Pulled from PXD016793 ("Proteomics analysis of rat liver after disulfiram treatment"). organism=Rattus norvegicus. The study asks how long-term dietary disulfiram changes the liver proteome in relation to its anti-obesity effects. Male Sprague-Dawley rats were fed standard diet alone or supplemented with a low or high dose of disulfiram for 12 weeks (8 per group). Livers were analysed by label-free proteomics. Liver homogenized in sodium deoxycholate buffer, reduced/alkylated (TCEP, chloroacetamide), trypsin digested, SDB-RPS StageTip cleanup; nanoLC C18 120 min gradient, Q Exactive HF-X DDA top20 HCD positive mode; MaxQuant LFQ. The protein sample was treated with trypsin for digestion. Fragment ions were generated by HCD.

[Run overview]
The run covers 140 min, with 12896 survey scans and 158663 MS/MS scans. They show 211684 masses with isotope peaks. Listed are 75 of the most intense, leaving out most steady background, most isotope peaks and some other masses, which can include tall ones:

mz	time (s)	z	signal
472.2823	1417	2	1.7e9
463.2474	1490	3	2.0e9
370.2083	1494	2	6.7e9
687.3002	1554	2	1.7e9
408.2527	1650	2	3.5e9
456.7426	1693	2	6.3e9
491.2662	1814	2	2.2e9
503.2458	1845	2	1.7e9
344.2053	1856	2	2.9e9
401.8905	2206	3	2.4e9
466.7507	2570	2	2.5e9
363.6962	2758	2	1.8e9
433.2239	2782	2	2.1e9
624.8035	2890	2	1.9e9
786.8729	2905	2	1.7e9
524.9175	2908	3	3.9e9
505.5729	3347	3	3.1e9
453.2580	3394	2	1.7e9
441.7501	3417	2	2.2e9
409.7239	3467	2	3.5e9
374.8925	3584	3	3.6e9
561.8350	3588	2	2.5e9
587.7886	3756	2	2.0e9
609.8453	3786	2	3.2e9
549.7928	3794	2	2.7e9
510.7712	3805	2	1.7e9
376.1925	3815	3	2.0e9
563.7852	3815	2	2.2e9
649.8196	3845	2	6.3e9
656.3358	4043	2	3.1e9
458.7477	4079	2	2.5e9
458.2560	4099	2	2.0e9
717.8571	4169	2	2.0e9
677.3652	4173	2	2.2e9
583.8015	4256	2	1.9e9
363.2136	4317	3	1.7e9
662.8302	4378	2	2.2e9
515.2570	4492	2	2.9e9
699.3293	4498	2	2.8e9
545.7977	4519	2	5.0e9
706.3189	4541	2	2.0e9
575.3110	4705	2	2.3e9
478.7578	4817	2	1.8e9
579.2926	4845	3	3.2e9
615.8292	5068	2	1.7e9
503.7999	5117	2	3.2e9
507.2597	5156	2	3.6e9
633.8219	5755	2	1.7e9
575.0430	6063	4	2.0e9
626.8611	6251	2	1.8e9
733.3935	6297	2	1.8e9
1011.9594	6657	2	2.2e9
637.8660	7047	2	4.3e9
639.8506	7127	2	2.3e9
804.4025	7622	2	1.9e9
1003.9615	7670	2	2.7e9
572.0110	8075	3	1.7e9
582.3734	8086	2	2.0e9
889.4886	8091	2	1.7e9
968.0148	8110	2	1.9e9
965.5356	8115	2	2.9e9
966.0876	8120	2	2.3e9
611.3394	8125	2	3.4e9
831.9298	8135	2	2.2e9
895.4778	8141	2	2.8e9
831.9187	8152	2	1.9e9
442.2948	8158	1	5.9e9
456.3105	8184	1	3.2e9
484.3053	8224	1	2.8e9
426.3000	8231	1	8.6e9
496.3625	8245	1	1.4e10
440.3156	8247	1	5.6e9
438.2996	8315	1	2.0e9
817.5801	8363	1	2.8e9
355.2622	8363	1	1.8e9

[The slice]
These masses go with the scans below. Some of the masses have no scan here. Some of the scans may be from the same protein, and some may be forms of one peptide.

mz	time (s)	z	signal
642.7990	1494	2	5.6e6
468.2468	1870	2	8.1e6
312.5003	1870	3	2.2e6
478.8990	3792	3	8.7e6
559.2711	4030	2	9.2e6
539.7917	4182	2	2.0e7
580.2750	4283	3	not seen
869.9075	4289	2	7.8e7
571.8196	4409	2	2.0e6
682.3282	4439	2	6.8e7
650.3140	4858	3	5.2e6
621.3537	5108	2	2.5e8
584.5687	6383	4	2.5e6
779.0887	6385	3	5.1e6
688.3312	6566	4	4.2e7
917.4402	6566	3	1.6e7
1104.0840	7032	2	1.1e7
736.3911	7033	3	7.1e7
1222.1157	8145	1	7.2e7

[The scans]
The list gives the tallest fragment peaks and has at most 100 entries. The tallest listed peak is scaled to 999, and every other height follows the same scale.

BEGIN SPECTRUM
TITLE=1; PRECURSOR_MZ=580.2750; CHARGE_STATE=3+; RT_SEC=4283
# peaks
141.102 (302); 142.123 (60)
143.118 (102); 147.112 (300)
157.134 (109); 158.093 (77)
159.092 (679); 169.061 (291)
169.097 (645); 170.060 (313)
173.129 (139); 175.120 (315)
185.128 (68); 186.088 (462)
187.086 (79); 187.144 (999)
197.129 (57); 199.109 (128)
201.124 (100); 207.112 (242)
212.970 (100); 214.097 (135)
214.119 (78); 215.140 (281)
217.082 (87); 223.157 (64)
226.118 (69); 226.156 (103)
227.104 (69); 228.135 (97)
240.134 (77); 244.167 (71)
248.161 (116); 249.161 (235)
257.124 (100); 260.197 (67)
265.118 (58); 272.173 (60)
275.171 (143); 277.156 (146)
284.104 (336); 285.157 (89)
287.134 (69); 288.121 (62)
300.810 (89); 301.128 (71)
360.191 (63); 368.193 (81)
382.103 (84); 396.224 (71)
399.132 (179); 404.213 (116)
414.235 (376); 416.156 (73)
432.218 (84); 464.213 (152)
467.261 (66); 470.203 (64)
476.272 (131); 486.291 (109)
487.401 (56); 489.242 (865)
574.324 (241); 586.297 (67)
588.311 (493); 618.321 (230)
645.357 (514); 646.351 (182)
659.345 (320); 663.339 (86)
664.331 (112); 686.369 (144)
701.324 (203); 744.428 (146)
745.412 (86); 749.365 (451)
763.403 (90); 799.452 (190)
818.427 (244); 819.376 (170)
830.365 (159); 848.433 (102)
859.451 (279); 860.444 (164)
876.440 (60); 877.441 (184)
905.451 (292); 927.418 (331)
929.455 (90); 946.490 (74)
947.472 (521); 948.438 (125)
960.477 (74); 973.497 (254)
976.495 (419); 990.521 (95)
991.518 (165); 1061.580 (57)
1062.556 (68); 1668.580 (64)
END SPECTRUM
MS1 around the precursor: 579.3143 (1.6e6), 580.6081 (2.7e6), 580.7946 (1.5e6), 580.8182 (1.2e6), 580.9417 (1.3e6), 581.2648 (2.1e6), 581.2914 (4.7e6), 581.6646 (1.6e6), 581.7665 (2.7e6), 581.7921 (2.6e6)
Peak assignments:
ion	m/z
y1-NH3	158.093
y1	175.120
a2	249.161
b2	277.156
y2-NH3	287.134
b3-H2O	360.191
y3	432.218
y4	489.242
y5	588.311
y6	659.345
y7	819.376
y8	948.438
Sequence: LYTVNAEEC[Carbamidomethyl]AVGQER, 0.99
Source protein: Enoyl-CoA delta isomerase 2 (Eci3, A0A0G2K277)
Likely also present: WNDVAGLEGAK, charge 2, m/z 580.29; its peaks: y1 147.112, y3 275.171, b2 301.128, y4 404.213, b3 416.156, y6 574.324, y7 645.357, y8 744.428, y9 859.451, y10 973.497

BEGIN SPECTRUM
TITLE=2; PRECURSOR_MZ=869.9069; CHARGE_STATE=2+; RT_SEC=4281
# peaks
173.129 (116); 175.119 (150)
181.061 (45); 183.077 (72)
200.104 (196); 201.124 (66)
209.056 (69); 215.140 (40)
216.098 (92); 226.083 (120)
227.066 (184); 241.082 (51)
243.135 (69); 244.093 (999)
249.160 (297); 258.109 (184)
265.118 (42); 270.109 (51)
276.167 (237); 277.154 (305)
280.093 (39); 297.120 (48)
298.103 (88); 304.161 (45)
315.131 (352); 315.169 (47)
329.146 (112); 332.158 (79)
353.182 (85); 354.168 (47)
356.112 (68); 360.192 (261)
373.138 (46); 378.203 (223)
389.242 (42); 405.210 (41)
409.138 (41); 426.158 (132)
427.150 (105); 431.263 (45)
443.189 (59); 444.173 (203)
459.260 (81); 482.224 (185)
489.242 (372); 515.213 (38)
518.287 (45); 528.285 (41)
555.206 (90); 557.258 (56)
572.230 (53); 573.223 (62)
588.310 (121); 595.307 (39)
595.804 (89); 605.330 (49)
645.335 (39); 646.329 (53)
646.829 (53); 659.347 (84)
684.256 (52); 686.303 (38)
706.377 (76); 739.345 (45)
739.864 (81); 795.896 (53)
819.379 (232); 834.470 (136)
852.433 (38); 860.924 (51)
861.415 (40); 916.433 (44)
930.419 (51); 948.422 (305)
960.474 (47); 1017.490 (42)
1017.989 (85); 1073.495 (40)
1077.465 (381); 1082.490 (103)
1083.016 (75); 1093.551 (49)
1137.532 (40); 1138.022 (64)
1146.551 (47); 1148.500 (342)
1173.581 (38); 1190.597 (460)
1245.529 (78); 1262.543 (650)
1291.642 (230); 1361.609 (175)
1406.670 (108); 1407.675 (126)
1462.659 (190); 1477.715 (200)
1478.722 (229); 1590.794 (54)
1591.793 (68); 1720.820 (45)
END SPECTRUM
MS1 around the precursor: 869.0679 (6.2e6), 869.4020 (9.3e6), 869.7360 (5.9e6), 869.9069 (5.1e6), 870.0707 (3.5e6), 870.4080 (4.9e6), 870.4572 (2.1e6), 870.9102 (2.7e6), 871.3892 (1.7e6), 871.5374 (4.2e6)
The same neutral mass as scan 1, at another charge and at about the same time. The peaks in common include scan 1's b2, y1, y4, y5, y6, y7 and y8.
Peak assignments:
ion	m/z
y1	175.119
a2	249.160
b2	277.154
y2	304.161
int(TVN)	315.169
b3-H2O	360.192
b3	378.203
int(NAEE)	444.173
b4-H2O	459.260
y4	489.242
y5	588.310
y6	659.347
y7	819.379
y8-H2O	930.419
y8	948.422
y9	1077.465
y10	1148.500
y11	1262.543
y12	1361.609
y13	1462.659
Sequence: LYTVNAEEC[Carbamidomethyl]AVGQER, 0.99
Source protein: Enoyl-CoA delta isomerase 2 (Eci3, A0A0G2K277)
Likely also present: DQAQEDAQEIADTPSGDKTSLETR, charge 3, m/z 869.07; its peaks: b2 244.093, y2 276.167, b3 315.131, y3 405.210, b4 443.189, b5 572.230, y5 605.330, y6 706.377, y7 834.470, y10 1093.551, y11 1190.597, y12 1291.642, y13 1406.670, y14 1477.715, y15 1590.794

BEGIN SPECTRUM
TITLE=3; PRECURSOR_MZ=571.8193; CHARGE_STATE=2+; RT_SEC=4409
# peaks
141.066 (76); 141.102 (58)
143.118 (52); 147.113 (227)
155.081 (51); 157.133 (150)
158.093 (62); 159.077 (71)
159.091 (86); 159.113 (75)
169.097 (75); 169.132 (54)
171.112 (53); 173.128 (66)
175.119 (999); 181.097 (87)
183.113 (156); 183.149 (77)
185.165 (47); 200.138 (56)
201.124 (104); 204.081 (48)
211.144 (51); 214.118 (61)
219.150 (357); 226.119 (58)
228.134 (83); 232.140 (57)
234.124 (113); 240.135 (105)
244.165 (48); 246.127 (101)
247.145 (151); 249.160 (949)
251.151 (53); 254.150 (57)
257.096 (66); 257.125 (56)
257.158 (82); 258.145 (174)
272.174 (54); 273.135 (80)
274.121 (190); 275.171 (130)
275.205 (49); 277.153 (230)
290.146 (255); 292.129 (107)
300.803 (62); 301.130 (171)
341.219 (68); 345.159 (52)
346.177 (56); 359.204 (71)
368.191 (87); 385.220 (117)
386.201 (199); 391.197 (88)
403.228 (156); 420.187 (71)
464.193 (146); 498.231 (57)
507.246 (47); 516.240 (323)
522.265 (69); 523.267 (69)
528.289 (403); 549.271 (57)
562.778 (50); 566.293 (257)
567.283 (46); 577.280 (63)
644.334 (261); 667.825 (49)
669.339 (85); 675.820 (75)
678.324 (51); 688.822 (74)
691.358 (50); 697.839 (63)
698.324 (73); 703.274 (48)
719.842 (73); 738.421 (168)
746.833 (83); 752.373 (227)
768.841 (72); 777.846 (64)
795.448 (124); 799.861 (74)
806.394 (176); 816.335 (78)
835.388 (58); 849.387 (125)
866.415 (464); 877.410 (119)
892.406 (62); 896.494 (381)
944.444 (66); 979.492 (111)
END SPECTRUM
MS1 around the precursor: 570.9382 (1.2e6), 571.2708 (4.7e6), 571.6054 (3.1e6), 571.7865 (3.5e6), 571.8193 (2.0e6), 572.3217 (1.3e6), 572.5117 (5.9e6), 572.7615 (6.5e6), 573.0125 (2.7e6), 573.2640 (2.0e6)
Peak assignments:
ion	m/z
y1-NH3	158.093
y1	175.119
a2	219.150
y2	232.140
int(VTG-H2O)	240.135
b2	247.145
int(AQG)	257.125
int(VTG)	258.145
y5	528.289
y7	738.421
y8	795.448
y9	896.494
Sequence: FVTGPLPAQGR, 0.99
Source protein: RCG54768, isoform CRA_b (rCG_54768, A6IJ79)

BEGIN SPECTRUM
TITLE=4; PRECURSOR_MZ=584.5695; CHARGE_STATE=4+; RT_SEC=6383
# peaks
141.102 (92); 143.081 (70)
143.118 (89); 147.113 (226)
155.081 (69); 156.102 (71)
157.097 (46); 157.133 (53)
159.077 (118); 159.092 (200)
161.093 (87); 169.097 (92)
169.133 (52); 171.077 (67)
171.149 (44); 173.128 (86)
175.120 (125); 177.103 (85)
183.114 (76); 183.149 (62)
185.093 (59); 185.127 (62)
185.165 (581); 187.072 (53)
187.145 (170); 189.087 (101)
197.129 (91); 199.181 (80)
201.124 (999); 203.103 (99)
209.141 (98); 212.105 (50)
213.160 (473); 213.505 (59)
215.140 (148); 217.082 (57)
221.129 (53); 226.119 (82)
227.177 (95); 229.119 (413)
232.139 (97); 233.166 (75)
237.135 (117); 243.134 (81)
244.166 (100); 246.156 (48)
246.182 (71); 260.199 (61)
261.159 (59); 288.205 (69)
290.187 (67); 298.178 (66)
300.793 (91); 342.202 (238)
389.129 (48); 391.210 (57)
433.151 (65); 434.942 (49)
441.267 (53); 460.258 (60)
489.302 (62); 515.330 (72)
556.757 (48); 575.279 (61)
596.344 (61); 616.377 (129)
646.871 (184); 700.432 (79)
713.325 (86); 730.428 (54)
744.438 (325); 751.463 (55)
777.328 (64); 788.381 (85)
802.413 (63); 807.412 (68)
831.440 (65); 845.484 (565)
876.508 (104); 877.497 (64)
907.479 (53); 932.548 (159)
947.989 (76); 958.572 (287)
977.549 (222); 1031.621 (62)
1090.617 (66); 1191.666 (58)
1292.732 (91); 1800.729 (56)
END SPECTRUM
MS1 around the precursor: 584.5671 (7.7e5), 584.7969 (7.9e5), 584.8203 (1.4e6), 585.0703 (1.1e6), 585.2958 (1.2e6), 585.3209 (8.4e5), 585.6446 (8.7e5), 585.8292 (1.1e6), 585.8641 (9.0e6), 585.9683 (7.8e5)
Peak assignments:
ion	m/z
y1	147.113
a2	201.124
b2	229.119
b3	342.202
int(SEDG)	389.129
b4	441.267
y10++	596.344
y11++	646.871
y7	876.508
y17++	947.989
y8	977.549
y9	1090.617
y10	1191.666
y11	1292.732
Sequence: DILVTSEDGITTITFNRPSKK, 0.90
Source protein: Enoyl-CoA delta isomerase 2 (Eci3, A0A0G2K277)

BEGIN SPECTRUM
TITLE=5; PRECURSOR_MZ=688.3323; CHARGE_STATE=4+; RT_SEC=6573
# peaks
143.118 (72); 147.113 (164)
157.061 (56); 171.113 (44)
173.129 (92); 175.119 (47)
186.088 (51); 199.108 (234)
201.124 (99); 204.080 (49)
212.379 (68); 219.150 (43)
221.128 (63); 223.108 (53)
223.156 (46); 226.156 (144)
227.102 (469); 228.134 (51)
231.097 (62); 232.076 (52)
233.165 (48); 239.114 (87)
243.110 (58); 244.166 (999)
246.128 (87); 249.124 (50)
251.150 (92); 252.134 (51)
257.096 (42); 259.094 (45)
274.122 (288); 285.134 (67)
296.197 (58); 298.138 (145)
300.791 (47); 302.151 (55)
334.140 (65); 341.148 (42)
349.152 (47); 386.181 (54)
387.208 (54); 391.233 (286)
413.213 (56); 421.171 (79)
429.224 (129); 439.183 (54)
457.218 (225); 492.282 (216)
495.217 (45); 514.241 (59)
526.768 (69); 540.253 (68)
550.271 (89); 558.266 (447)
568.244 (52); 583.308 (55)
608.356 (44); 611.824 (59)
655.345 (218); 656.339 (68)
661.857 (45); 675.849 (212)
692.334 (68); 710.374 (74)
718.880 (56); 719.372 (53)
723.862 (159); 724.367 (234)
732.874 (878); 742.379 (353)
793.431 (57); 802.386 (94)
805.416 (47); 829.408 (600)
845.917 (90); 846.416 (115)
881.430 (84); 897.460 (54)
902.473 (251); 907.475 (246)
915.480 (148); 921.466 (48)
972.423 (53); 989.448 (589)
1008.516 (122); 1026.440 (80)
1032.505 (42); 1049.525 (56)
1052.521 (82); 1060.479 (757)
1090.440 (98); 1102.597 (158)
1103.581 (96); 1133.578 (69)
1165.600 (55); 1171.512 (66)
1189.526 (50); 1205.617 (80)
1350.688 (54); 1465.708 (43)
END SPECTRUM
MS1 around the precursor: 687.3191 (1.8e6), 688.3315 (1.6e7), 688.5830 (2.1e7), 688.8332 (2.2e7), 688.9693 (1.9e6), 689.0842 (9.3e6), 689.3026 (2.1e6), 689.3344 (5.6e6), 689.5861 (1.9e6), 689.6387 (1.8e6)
Peak assignments:
ion	m/z
int(LG-CO)	143.118
y1	147.113
int(LG)	171.113
int(GQ)	186.088
int(TP)	199.108
int(AC[Carbamidomethyl]-CO)	204.080
int(TF-CO)	221.128
int(IH-CO)	223.156
y2-H2O	226.156
int(PE)	227.102
int(AC[Carbamidomethyl])	232.076
int(HT)	239.114
int(QN)	243.110
y2	244.166
int(TF)	249.124
int(IH)	251.150
int(FH)	285.134
int(PEA)	298.138
b3-H2O	302.151
int(NPE)	341.148
int(TFH)	386.181
y3	391.233
int(LGQN)	413.213
a4	429.224
int(SSYT)	439.183
b4	457.218
y4	492.282
y8++	495.217
b9++	526.768
b5-H2O	540.253
b5	558.266
b10++	583.308
int(PFIHL)	608.356
b11++	611.824
y5	655.345
b12++	675.849
b13-H2O++	723.862
y6-H2O	724.367
b13++	732.874
y6	742.379
b7	802.386
y7	829.408
b15++	845.917
b15++ iso1	846.416
b16++	881.430
b8-H2O	897.460
b8	915.480
y8-NH3	972.423
y8	989.448
b9	1052.521
y9	1060.479
b10	1165.600
y10-H2O	1171.512
y10	1189.526
b12	1350.688
Sequence: ATFHTPFIHLGQNPEAC[Carbamidomethyl]SSYTFPK, 0.99
Source protein: Enoyl-CoA delta isomerase 2 (Eci3, A0A0G2K277)

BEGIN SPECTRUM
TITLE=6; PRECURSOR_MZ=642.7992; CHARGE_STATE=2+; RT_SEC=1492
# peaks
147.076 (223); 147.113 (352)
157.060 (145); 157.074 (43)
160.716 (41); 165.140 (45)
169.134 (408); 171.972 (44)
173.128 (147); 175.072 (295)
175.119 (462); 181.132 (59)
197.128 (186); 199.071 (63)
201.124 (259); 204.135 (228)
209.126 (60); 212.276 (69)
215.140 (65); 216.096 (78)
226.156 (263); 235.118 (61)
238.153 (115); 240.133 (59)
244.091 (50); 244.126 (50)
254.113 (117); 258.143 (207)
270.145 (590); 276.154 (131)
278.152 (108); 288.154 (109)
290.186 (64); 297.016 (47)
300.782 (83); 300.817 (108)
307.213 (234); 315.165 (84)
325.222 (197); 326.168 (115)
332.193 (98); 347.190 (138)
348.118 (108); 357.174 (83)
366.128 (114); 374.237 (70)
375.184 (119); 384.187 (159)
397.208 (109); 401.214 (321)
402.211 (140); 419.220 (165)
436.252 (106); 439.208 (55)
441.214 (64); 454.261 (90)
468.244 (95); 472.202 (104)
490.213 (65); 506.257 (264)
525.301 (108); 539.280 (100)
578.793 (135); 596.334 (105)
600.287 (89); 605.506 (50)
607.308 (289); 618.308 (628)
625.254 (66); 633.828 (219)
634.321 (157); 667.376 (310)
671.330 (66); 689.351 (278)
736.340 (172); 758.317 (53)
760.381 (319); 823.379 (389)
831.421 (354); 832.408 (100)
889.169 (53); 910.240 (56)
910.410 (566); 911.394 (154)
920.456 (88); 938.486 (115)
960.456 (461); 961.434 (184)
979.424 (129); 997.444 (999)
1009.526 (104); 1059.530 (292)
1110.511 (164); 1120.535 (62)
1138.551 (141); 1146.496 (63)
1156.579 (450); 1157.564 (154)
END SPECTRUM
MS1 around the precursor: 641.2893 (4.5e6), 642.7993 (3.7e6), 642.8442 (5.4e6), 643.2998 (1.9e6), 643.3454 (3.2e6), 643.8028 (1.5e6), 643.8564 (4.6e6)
Peak assignments:
ion	m/z
a2	147.076
y1	147.113
b2-H2O	157.060
b2	175.072
y2	204.135
b3-H2O	270.145
b3	288.154
y3-NH3	315.165
y3	332.193
a4	347.190
b4-H2O	357.174
b4	375.184
y4-H2O	401.214
y4	419.220
y10-H2O++	490.213
y5	506.257
y6	607.308
y7	736.340
y8	823.379
y9	910.410
y10-H2O	979.424
y10	997.444
y11	1110.511
Sequence: SSLSSSETSSQGK, 0.99
Source protein: Enoyl-CoA delta isomerase 2 (Eci3, A0A0G2K277)

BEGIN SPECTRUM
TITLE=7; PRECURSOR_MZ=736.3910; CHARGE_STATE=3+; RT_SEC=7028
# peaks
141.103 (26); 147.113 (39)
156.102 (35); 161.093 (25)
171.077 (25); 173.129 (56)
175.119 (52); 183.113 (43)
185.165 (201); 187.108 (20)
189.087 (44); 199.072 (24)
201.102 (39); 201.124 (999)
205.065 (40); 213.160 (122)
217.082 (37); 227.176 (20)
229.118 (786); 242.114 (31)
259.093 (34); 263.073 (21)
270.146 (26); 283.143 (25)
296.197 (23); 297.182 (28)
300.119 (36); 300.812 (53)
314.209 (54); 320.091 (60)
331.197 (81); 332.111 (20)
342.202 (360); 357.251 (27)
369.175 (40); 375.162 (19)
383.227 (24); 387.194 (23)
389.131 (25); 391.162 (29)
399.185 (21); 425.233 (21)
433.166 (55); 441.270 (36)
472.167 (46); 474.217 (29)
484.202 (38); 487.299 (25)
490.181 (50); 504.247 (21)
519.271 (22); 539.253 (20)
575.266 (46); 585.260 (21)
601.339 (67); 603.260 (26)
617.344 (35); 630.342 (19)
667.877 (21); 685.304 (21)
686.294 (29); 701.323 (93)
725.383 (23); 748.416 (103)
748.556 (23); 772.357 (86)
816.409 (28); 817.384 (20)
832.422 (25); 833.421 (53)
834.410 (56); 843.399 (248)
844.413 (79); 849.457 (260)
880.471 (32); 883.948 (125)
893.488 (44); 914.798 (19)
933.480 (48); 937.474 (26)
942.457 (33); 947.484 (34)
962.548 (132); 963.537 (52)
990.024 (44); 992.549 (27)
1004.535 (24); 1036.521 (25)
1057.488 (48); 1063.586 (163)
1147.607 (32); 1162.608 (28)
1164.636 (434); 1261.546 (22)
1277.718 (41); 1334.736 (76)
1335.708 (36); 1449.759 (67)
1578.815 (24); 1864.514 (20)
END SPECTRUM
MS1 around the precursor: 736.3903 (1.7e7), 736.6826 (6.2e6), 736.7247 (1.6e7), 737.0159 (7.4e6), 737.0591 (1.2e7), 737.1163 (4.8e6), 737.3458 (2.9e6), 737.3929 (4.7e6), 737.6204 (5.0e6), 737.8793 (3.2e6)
Compared with scan 4, the neutral mass is about 128.10 Da lighter. The peaks in common include that scan's b2, b3, b4 and y1. Moved by the same mass, divided by the ion's charge: scan 4's y7 to 748.416 (y6 here), y8 to 849.457 (y7 here), y10 to 1063.586 (y9 here), y11 to 1164.636 (y10 here), y17++ to 883.948 (y16++ here).
Peak assignments:
ion	m/z
y1	147.113
int(TS-CO)	161.093
int(TS-H2O)	171.077
int(LV-CO)	185.165
int(TS)	189.087
int(SE-H2O)	199.072
a2	201.124
int(LV)	213.160
int(SE)	217.082
int(IL)	227.176
b2	229.118
a3	314.209
y3	331.197
int(SED)	332.111
b3	342.202
int(SEDG)	389.131
y7++	425.233
b4	441.270
y4	487.299
y5	601.339
y12++	667.877
y13++	725.383
y6	748.416
y7-NH3	832.422
y15++	833.421
y7	849.457
y16++	883.948
y17++	933.480
y8	962.548
y18++	990.024
y9	1063.586
y10-NH3	1147.607
y10	1164.636
y11	1277.718
y12	1334.736
y13	1449.759
y14	1578.815
Sequence: DILVTSEDGITTITFNRPSK, 0.99
Source protein: Enoyl-CoA delta isomerase 2 (Eci3, A0A0G2K277)
Likely also present: AGYTDQVVIGM[Oxidation]DVAASEFYR, charge 3, m/z 736.68; its peaks: y1 175.119, y5 701.323, y6 772.357, y7 843.399, b9 947.484, y9 1057.488, y11 1261.546

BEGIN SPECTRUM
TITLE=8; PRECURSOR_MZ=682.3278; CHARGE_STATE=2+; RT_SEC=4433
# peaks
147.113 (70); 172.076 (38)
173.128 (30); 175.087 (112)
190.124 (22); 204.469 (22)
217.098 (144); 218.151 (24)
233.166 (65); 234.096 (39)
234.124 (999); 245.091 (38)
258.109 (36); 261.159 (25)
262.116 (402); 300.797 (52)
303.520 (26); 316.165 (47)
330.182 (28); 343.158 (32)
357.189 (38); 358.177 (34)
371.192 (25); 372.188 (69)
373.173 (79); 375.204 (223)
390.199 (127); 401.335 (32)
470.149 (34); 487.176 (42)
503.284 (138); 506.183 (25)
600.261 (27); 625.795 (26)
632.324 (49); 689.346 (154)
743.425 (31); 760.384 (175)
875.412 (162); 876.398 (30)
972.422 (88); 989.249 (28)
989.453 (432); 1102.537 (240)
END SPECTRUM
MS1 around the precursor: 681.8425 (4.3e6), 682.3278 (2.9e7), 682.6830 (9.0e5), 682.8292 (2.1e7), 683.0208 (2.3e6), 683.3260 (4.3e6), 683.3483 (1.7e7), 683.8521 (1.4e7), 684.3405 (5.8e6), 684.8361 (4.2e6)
Peak assignments:
ion	m/z
y1	147.113
int(FI-CO)	233.166
a2	234.124
b2-NH3	245.091
int(AGE)	258.109
int(FI)	261.159
b2	262.116
b3-H2O	357.189
b3-NH3	358.177
int(EIQ)	371.192
y3-H2O	372.188
y3-NH3	373.173
b3	375.204
y3	390.199
y4	503.284
y5	632.324
y6	689.346
y7	760.384
y8	875.412
y9-NH3	972.422
y9	989.453
Sequence: NFINDAGEIQDK, 0.99
Source protein: Enoyl-CoA delta isomerase 2 (Eci3, A0A0G2K277)

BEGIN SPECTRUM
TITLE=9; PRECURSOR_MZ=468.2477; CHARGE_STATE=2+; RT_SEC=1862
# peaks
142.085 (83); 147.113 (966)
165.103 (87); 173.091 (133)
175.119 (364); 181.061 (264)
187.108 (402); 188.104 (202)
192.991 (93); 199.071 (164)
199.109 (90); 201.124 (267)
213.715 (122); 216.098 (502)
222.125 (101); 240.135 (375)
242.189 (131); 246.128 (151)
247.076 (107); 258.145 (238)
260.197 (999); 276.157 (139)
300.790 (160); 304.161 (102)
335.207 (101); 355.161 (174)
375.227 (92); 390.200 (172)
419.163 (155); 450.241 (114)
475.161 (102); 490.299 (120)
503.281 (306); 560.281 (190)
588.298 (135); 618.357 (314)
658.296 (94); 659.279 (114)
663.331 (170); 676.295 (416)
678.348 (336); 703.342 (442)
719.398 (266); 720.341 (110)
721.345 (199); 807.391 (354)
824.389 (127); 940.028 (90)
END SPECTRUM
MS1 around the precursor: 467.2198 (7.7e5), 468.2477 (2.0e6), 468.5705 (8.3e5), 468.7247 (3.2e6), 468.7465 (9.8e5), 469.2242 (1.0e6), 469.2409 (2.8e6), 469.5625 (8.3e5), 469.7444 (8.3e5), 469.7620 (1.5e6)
Peak assignments:
ion	m/z
y1	147.113
b2-H2O	240.135
b2	258.145
y2	260.197
y3	375.227
b6	676.295
y6	678.348
y7	807.391
Sequence: KETAMDLK, 0.98
Source protein: Enoyl-CoA delta isomerase 2 (Eci3, A0A0G2K277)

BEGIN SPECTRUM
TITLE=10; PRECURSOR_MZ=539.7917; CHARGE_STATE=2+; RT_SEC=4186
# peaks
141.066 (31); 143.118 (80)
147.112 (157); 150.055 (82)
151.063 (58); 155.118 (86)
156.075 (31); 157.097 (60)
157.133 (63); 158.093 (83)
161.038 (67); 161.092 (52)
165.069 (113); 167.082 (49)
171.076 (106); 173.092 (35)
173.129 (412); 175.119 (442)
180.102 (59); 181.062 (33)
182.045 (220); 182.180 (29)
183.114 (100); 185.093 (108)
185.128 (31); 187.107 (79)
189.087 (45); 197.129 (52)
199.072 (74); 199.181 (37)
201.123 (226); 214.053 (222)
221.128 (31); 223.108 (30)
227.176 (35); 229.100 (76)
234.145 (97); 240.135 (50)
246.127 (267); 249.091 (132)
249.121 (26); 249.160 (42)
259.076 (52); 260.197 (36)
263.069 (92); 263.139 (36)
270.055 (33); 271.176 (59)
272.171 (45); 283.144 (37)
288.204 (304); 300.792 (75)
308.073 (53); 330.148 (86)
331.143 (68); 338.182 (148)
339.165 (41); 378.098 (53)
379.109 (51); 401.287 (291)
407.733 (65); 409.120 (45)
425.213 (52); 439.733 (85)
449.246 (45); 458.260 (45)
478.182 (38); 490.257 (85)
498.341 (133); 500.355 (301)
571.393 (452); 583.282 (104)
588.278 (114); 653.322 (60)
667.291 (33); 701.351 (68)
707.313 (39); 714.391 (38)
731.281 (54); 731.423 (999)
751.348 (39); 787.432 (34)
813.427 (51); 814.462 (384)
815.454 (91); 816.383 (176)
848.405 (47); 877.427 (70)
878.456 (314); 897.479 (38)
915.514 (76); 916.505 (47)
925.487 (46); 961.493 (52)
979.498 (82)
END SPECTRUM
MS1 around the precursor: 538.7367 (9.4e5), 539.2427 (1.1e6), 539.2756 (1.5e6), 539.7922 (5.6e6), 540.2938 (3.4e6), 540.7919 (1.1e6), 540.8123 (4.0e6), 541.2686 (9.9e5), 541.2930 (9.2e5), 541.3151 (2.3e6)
Peak assignments:
ion	m/z
y1-NH3	158.093
a2	173.129
y1	175.119
b2-H2O	183.114
int(LL-CO)	199.181
b2	201.123
int(LL)	227.176
int(TM[Oxidation])	249.091
y2-NH3	271.176
y2	288.204
int(M[Oxidation]C[Carbamidomethyl])	308.073
b3-H2O	330.148
int(C[Carbamidomethyl]AV)	331.143
int(M[Oxidation]C[Carbamidomethyl]A)	379.109
y3	401.287
y7-CH4SO++	407.733
int(TM[Oxidation]C[Carbamidomethyl])	409.120
y7++	439.733
y8-CH4SO++	458.260
int(M[Oxidation]C[Carbamidomethyl]AV)	478.182
y8++	490.257
y4	500.355
y5	571.393
y6-NH3	714.391
y6	731.423
y7-CH4SO	814.462
y7	878.456
y8-CH4SO	915.514
y8-H2O	961.493
y8	979.498
Sequence: VTM[Oxidation]C[Carbamidomethyl]AVLLR, 0.99
Source protein: Enoyl-CoA delta isomerase 2 (Eci3, A0A0G2K277)

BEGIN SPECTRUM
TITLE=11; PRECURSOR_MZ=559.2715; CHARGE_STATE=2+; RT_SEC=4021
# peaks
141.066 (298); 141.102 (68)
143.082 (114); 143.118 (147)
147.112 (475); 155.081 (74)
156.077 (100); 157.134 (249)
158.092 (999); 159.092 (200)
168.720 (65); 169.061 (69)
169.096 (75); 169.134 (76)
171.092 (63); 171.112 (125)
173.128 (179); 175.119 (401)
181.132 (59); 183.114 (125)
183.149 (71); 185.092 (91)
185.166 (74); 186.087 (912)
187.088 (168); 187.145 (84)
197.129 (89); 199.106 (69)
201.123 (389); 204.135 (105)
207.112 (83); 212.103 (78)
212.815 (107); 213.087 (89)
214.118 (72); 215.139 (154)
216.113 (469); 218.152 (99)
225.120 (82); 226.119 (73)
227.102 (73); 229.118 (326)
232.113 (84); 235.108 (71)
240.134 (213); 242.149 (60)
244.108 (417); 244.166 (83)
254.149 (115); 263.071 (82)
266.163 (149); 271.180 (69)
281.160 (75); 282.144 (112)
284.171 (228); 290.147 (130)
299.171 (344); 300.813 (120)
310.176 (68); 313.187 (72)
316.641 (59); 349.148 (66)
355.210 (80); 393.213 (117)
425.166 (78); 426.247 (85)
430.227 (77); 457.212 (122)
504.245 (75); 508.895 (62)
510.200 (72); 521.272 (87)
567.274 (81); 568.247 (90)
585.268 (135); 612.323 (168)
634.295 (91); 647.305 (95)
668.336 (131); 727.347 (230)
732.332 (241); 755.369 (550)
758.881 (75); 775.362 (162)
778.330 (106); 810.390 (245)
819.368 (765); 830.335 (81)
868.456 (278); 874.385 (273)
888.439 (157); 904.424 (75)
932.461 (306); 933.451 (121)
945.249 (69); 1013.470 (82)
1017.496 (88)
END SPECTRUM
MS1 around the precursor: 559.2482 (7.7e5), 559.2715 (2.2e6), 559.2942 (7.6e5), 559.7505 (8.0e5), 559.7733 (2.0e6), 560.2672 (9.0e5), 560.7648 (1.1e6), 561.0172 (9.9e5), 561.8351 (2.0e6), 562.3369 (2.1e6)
Peak assignments:
ion	m/z
y1	147.112
a2	158.092
b2-NH3	169.061
b2	186.087
a3	271.180
b3-H2O	281.160
b3-NH3	282.144
b3	299.171
y2	310.176
y3-CH4SO	393.213
y3	457.212
int(SFQM[Oxidation])	510.200
y4-CH4SO	521.272
y4-NH3	568.247
y4	585.268
y5-CH4SO	668.336
y5	732.332
y6-CH4SO	755.369
y6	819.368
y7-CH4SO	868.456
y7	932.461
Sequence: NAISFQM[Oxidation]YK, 0.99
Source protein: Enoyl-CoA delta isomerase 2 (Eci3, A0A0G2K277)
Likely also present: GWM[Oxidation]DWAAHK, charge 2, m/z 559.25; its peaks: b2 244.108, y2 284.171, y3 355.210, y4 426.247, y5 612.323, y6 727.347, y7 874.385

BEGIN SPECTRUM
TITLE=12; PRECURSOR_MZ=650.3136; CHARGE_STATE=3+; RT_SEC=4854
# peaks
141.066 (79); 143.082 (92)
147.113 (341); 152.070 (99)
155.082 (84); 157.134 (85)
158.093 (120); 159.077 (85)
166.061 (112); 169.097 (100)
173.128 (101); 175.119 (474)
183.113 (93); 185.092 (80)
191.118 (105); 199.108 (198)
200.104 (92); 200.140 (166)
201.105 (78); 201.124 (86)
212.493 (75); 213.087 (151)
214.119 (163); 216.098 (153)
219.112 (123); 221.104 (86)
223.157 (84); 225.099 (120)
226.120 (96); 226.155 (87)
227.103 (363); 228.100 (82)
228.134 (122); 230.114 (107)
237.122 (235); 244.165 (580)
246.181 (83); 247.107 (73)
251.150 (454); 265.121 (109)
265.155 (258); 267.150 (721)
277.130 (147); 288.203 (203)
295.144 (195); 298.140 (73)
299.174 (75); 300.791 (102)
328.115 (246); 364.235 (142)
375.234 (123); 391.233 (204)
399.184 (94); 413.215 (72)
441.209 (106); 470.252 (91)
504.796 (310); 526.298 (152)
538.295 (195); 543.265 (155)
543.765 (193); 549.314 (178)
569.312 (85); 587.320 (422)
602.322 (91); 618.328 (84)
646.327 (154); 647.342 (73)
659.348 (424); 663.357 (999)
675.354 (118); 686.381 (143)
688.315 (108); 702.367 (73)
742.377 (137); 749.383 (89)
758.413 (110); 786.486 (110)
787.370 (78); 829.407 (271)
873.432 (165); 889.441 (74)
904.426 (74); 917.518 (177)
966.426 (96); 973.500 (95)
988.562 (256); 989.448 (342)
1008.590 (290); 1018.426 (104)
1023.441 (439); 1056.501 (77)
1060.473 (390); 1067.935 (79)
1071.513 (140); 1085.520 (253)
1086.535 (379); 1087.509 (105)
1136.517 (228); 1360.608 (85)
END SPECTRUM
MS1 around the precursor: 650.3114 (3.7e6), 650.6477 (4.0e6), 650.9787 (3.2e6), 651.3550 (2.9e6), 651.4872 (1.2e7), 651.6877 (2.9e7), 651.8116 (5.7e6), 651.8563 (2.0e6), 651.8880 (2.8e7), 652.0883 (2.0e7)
Against scan 5, the neutral mass is about 801.38 Da lighter. Shared peaks include that scan's y1, y2, y3, y6, y7, y8 and y9. Shifted by that mass: that scan's b12 to 549.314 (b5 here).
Peak assignments:
ion	m/z
y1	147.113
a2	223.157
y2-H2O	226.155
y2	244.165
b2	251.150
int(PEA)	298.140
b3	364.235
y3	391.233
int(LGQN)	413.215
b5	549.314
b6-NH3	646.327
b6	663.357
y6	742.377
y7	829.407
y8	989.448
y9	1060.473
Sequence: IHLGQNPEAC[Carbamidomethyl]SSYTFPK, 0.99
Source protein: Enoyl-CoA delta isomerase 2 (Eci3, A0A0G2K277)

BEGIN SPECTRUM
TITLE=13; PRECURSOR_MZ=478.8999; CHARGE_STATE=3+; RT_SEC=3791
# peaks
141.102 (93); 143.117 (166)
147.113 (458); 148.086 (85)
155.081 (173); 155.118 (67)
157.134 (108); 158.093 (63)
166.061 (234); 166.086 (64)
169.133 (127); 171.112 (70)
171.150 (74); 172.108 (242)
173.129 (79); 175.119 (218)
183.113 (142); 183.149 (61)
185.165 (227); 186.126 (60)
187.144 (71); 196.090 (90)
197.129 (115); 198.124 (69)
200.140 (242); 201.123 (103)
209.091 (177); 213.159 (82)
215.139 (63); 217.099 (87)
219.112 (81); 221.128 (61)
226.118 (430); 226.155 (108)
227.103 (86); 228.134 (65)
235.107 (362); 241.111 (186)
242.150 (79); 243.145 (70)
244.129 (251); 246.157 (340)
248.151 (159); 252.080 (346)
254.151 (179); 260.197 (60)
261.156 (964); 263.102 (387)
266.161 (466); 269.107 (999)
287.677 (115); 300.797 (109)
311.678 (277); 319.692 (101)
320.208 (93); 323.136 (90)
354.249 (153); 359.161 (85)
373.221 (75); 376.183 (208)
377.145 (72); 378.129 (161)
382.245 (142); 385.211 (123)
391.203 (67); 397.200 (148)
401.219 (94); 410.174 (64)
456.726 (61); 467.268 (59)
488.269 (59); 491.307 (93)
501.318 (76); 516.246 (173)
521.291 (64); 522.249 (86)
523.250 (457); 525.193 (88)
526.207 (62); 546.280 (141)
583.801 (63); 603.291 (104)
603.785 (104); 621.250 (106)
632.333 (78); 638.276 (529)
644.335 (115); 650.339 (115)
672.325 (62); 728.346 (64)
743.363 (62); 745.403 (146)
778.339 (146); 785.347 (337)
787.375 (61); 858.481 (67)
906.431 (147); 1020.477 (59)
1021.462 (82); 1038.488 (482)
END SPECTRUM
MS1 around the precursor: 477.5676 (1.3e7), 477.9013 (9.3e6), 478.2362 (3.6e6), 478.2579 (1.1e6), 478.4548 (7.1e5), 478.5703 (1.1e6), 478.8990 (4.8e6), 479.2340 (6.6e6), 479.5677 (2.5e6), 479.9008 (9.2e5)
Peak assignments:
ion	m/z
y1	147.113
a2	241.111
y2-H2O	243.145
y2-NH3	244.129
int(PGV)	254.151
y2	261.156
b2	269.107
y3	376.183
int(FDN)	377.145
int(DFD)	378.129
int(KPGV)	382.245
b3	397.200
int(PGVF)	401.219
int(FDF)	410.174
b8++	456.726
int(PGVFD)	516.246
y4	523.250
y10++	583.801
y5-NH3	621.250
b6-H2O	632.333
y5	638.276
b6	650.339
y6	785.347
y9-H2O	1020.477
y9-NH3	1021.462
y9	1038.488
Sequence: MHKPGVFDFDNK, 0.99
Source protein: Enoyl-CoA delta isomerase 2 (Eci3, A0A0G2K277)

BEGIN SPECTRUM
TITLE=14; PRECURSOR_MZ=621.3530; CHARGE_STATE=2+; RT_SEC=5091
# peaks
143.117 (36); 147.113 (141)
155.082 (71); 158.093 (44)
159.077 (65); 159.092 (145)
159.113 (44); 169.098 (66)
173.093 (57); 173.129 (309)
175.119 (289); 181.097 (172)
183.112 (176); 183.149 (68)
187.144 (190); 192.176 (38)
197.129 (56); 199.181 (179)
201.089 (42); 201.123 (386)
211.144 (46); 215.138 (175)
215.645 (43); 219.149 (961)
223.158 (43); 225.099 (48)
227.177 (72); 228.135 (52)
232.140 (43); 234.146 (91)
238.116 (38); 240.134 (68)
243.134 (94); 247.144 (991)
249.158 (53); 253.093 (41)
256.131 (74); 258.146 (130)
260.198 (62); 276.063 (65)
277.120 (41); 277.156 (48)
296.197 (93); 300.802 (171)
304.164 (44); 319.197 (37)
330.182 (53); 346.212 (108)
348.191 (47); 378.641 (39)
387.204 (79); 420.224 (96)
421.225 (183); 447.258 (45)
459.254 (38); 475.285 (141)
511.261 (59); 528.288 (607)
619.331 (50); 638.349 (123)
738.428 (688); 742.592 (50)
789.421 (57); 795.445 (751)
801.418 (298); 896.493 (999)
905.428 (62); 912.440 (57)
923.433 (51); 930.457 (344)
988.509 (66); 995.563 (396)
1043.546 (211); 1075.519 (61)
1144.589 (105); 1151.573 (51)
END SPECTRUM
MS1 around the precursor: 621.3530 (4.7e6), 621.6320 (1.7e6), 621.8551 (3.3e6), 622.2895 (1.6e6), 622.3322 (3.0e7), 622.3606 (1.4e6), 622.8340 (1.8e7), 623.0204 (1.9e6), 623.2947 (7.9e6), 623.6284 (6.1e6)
Relative to scan 3, this peptide measures about 99.07 Da heavier. The peaks in common include that scan's y1, y2, y5, y7, y8 and y9. Shifted by that mass: scan 3's b2 to 346.212 (b3 here).
Peak assignments:
ion	m/z
int(GP)	155.082
y1-NH3	158.093
int(TG)	159.077
int(PA)	169.098
y1	175.119
int(PL-CO)	183.149
int(PL)	211.144
a2	219.149
y2	232.140
int(VTG-H2O)	240.134
b2	247.144
int(TGP)	256.131
int(VTG)	258.146
int(FVT-H2O)	330.182
b3	346.212
int(FVT)	348.191
b4	447.258
y5-NH3	511.261
y5	528.288
y7	738.428
y8	795.445
y9	896.493
y10	995.563
Sequence: VFVTGPLPAQGR, 0.99
Source protein: RCG54768, isoform CRA_b (rCG_54768, A6IJ79)
Likely also present: VTIEYYSQLK, charge 2, m/z 622.33; its peaks: y1 147.113, b2 201.123, y2 260.198, y4 475.285, y5 638.349, y6 801.418, y7 930.457, y8 1043.546, y9 1144.589

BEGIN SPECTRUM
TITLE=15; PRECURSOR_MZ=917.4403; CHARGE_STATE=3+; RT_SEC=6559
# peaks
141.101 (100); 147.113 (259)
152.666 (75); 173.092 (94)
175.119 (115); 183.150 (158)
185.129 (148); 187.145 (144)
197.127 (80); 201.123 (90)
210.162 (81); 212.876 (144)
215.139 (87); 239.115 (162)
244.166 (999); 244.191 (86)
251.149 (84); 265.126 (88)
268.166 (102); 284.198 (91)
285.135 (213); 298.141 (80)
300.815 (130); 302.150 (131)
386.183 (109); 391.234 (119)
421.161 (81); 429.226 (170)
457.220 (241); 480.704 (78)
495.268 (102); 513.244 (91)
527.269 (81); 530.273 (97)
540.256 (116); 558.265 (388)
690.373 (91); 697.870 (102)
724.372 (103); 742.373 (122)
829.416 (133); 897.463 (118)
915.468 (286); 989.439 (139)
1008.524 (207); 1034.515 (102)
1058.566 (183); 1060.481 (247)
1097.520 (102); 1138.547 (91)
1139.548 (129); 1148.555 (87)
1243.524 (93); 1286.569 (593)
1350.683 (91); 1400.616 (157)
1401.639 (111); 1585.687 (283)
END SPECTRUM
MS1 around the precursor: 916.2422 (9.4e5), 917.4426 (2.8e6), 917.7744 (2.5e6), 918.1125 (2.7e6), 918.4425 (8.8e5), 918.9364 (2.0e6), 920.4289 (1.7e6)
The same neutral mass as scan 5, in a different charge state and at about the same time. The peaks in common include that scan's b12, y1, y2, y3, y6, y7, y8 and y9.
Peak assignments:
ion	m/z
y1	147.113
b2	173.092
int(HT)	239.115
y2	244.166
int(IH)	251.149
int(FH)	285.135
int(PEA)	298.141
b3-H2O	302.150
int(TFH)	386.183
y3	391.234
a4	429.226
b4	457.220
int(PFIH)	495.268
a5	530.273
b5-H2O	540.256
b5	558.265
y6-H2O	724.372
y6	742.373
y7	829.416
b8-H2O	897.463
b8	915.468
y8	989.439
b9-H2O	1034.515
y9	1060.481
y20-H2O++	1138.547
y11	1286.569
b12	1350.683
y12	1400.616
y14	1585.687
Sequence: ATFHTPFIHLGQNPEAC[Carbamidomethyl]SSYTFPK, 0.99
Source protein: Enoyl-CoA delta isomerase 2 (Eci3, A0A0G2K277)

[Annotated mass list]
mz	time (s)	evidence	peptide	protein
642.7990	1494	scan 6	SSLSSSETSSQGK	Eci3
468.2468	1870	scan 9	KETAMDLK	Eci3
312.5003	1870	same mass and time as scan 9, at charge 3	KETAMDLK	Eci3
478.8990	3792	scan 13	MHKPGVFDFDNK	Eci3
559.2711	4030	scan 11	NAISFQM[Oxidation]YK	Eci3
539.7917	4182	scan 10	VTM[Oxidation]C[Carbamidomethyl]AVLLR	Eci3
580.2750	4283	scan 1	LYTVNAEEC[Carbamidomethyl]AVGQER	Eci3
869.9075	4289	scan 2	LYTVNAEEC[Carbamidomethyl]AVGQER	Eci3
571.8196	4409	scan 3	FVTGPLPAQGR	RCG54768, isoform CRA_b (A6IJ79)
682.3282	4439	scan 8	NFINDAGEIQDK	Eci3
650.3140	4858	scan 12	IHLGQNPEAC[Carbamidomethyl]SSYTFPK	Eci3
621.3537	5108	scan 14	VFVTGPLPAQGR	RCG54768, isoform CRA_b (A6IJ79)
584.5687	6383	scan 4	DILVTSEDGITTITFNRPSKK	Eci3
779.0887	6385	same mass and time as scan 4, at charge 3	DILVTSEDGITTITFNRPSKK	Eci3
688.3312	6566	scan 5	ATFHTPFIHLGQNPEAC[Carbamidomethyl]SSYTFPK	Eci3
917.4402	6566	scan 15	ATFHTPFIHLGQNPEAC[Carbamidomethyl]SSYTFPK	Eci3
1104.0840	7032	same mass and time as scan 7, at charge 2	DILVTSEDGITTITFNRPSK	Eci3
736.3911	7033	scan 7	DILVTSEDGITTITFNRPSK	Eci3
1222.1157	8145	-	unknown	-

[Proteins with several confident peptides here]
- Scans 1, 2, 4, 5, 6, 7, 8, 9, 10, 11, 12, 13 and 15: 11 peptides of Enoyl-CoA delta isomerase 2 (Eci3, A0A0G2K277). These scans cover residues 53-64, 71-91, 103-132, 166-186, 227-250 and 321-335 of its 355 residues.
- Scans 3 and 14: 2 peptides of RCG54768, isoform CRA_b (rCG_54768, A6IJ79). These scans cover residues 16-27 of its 213 residues.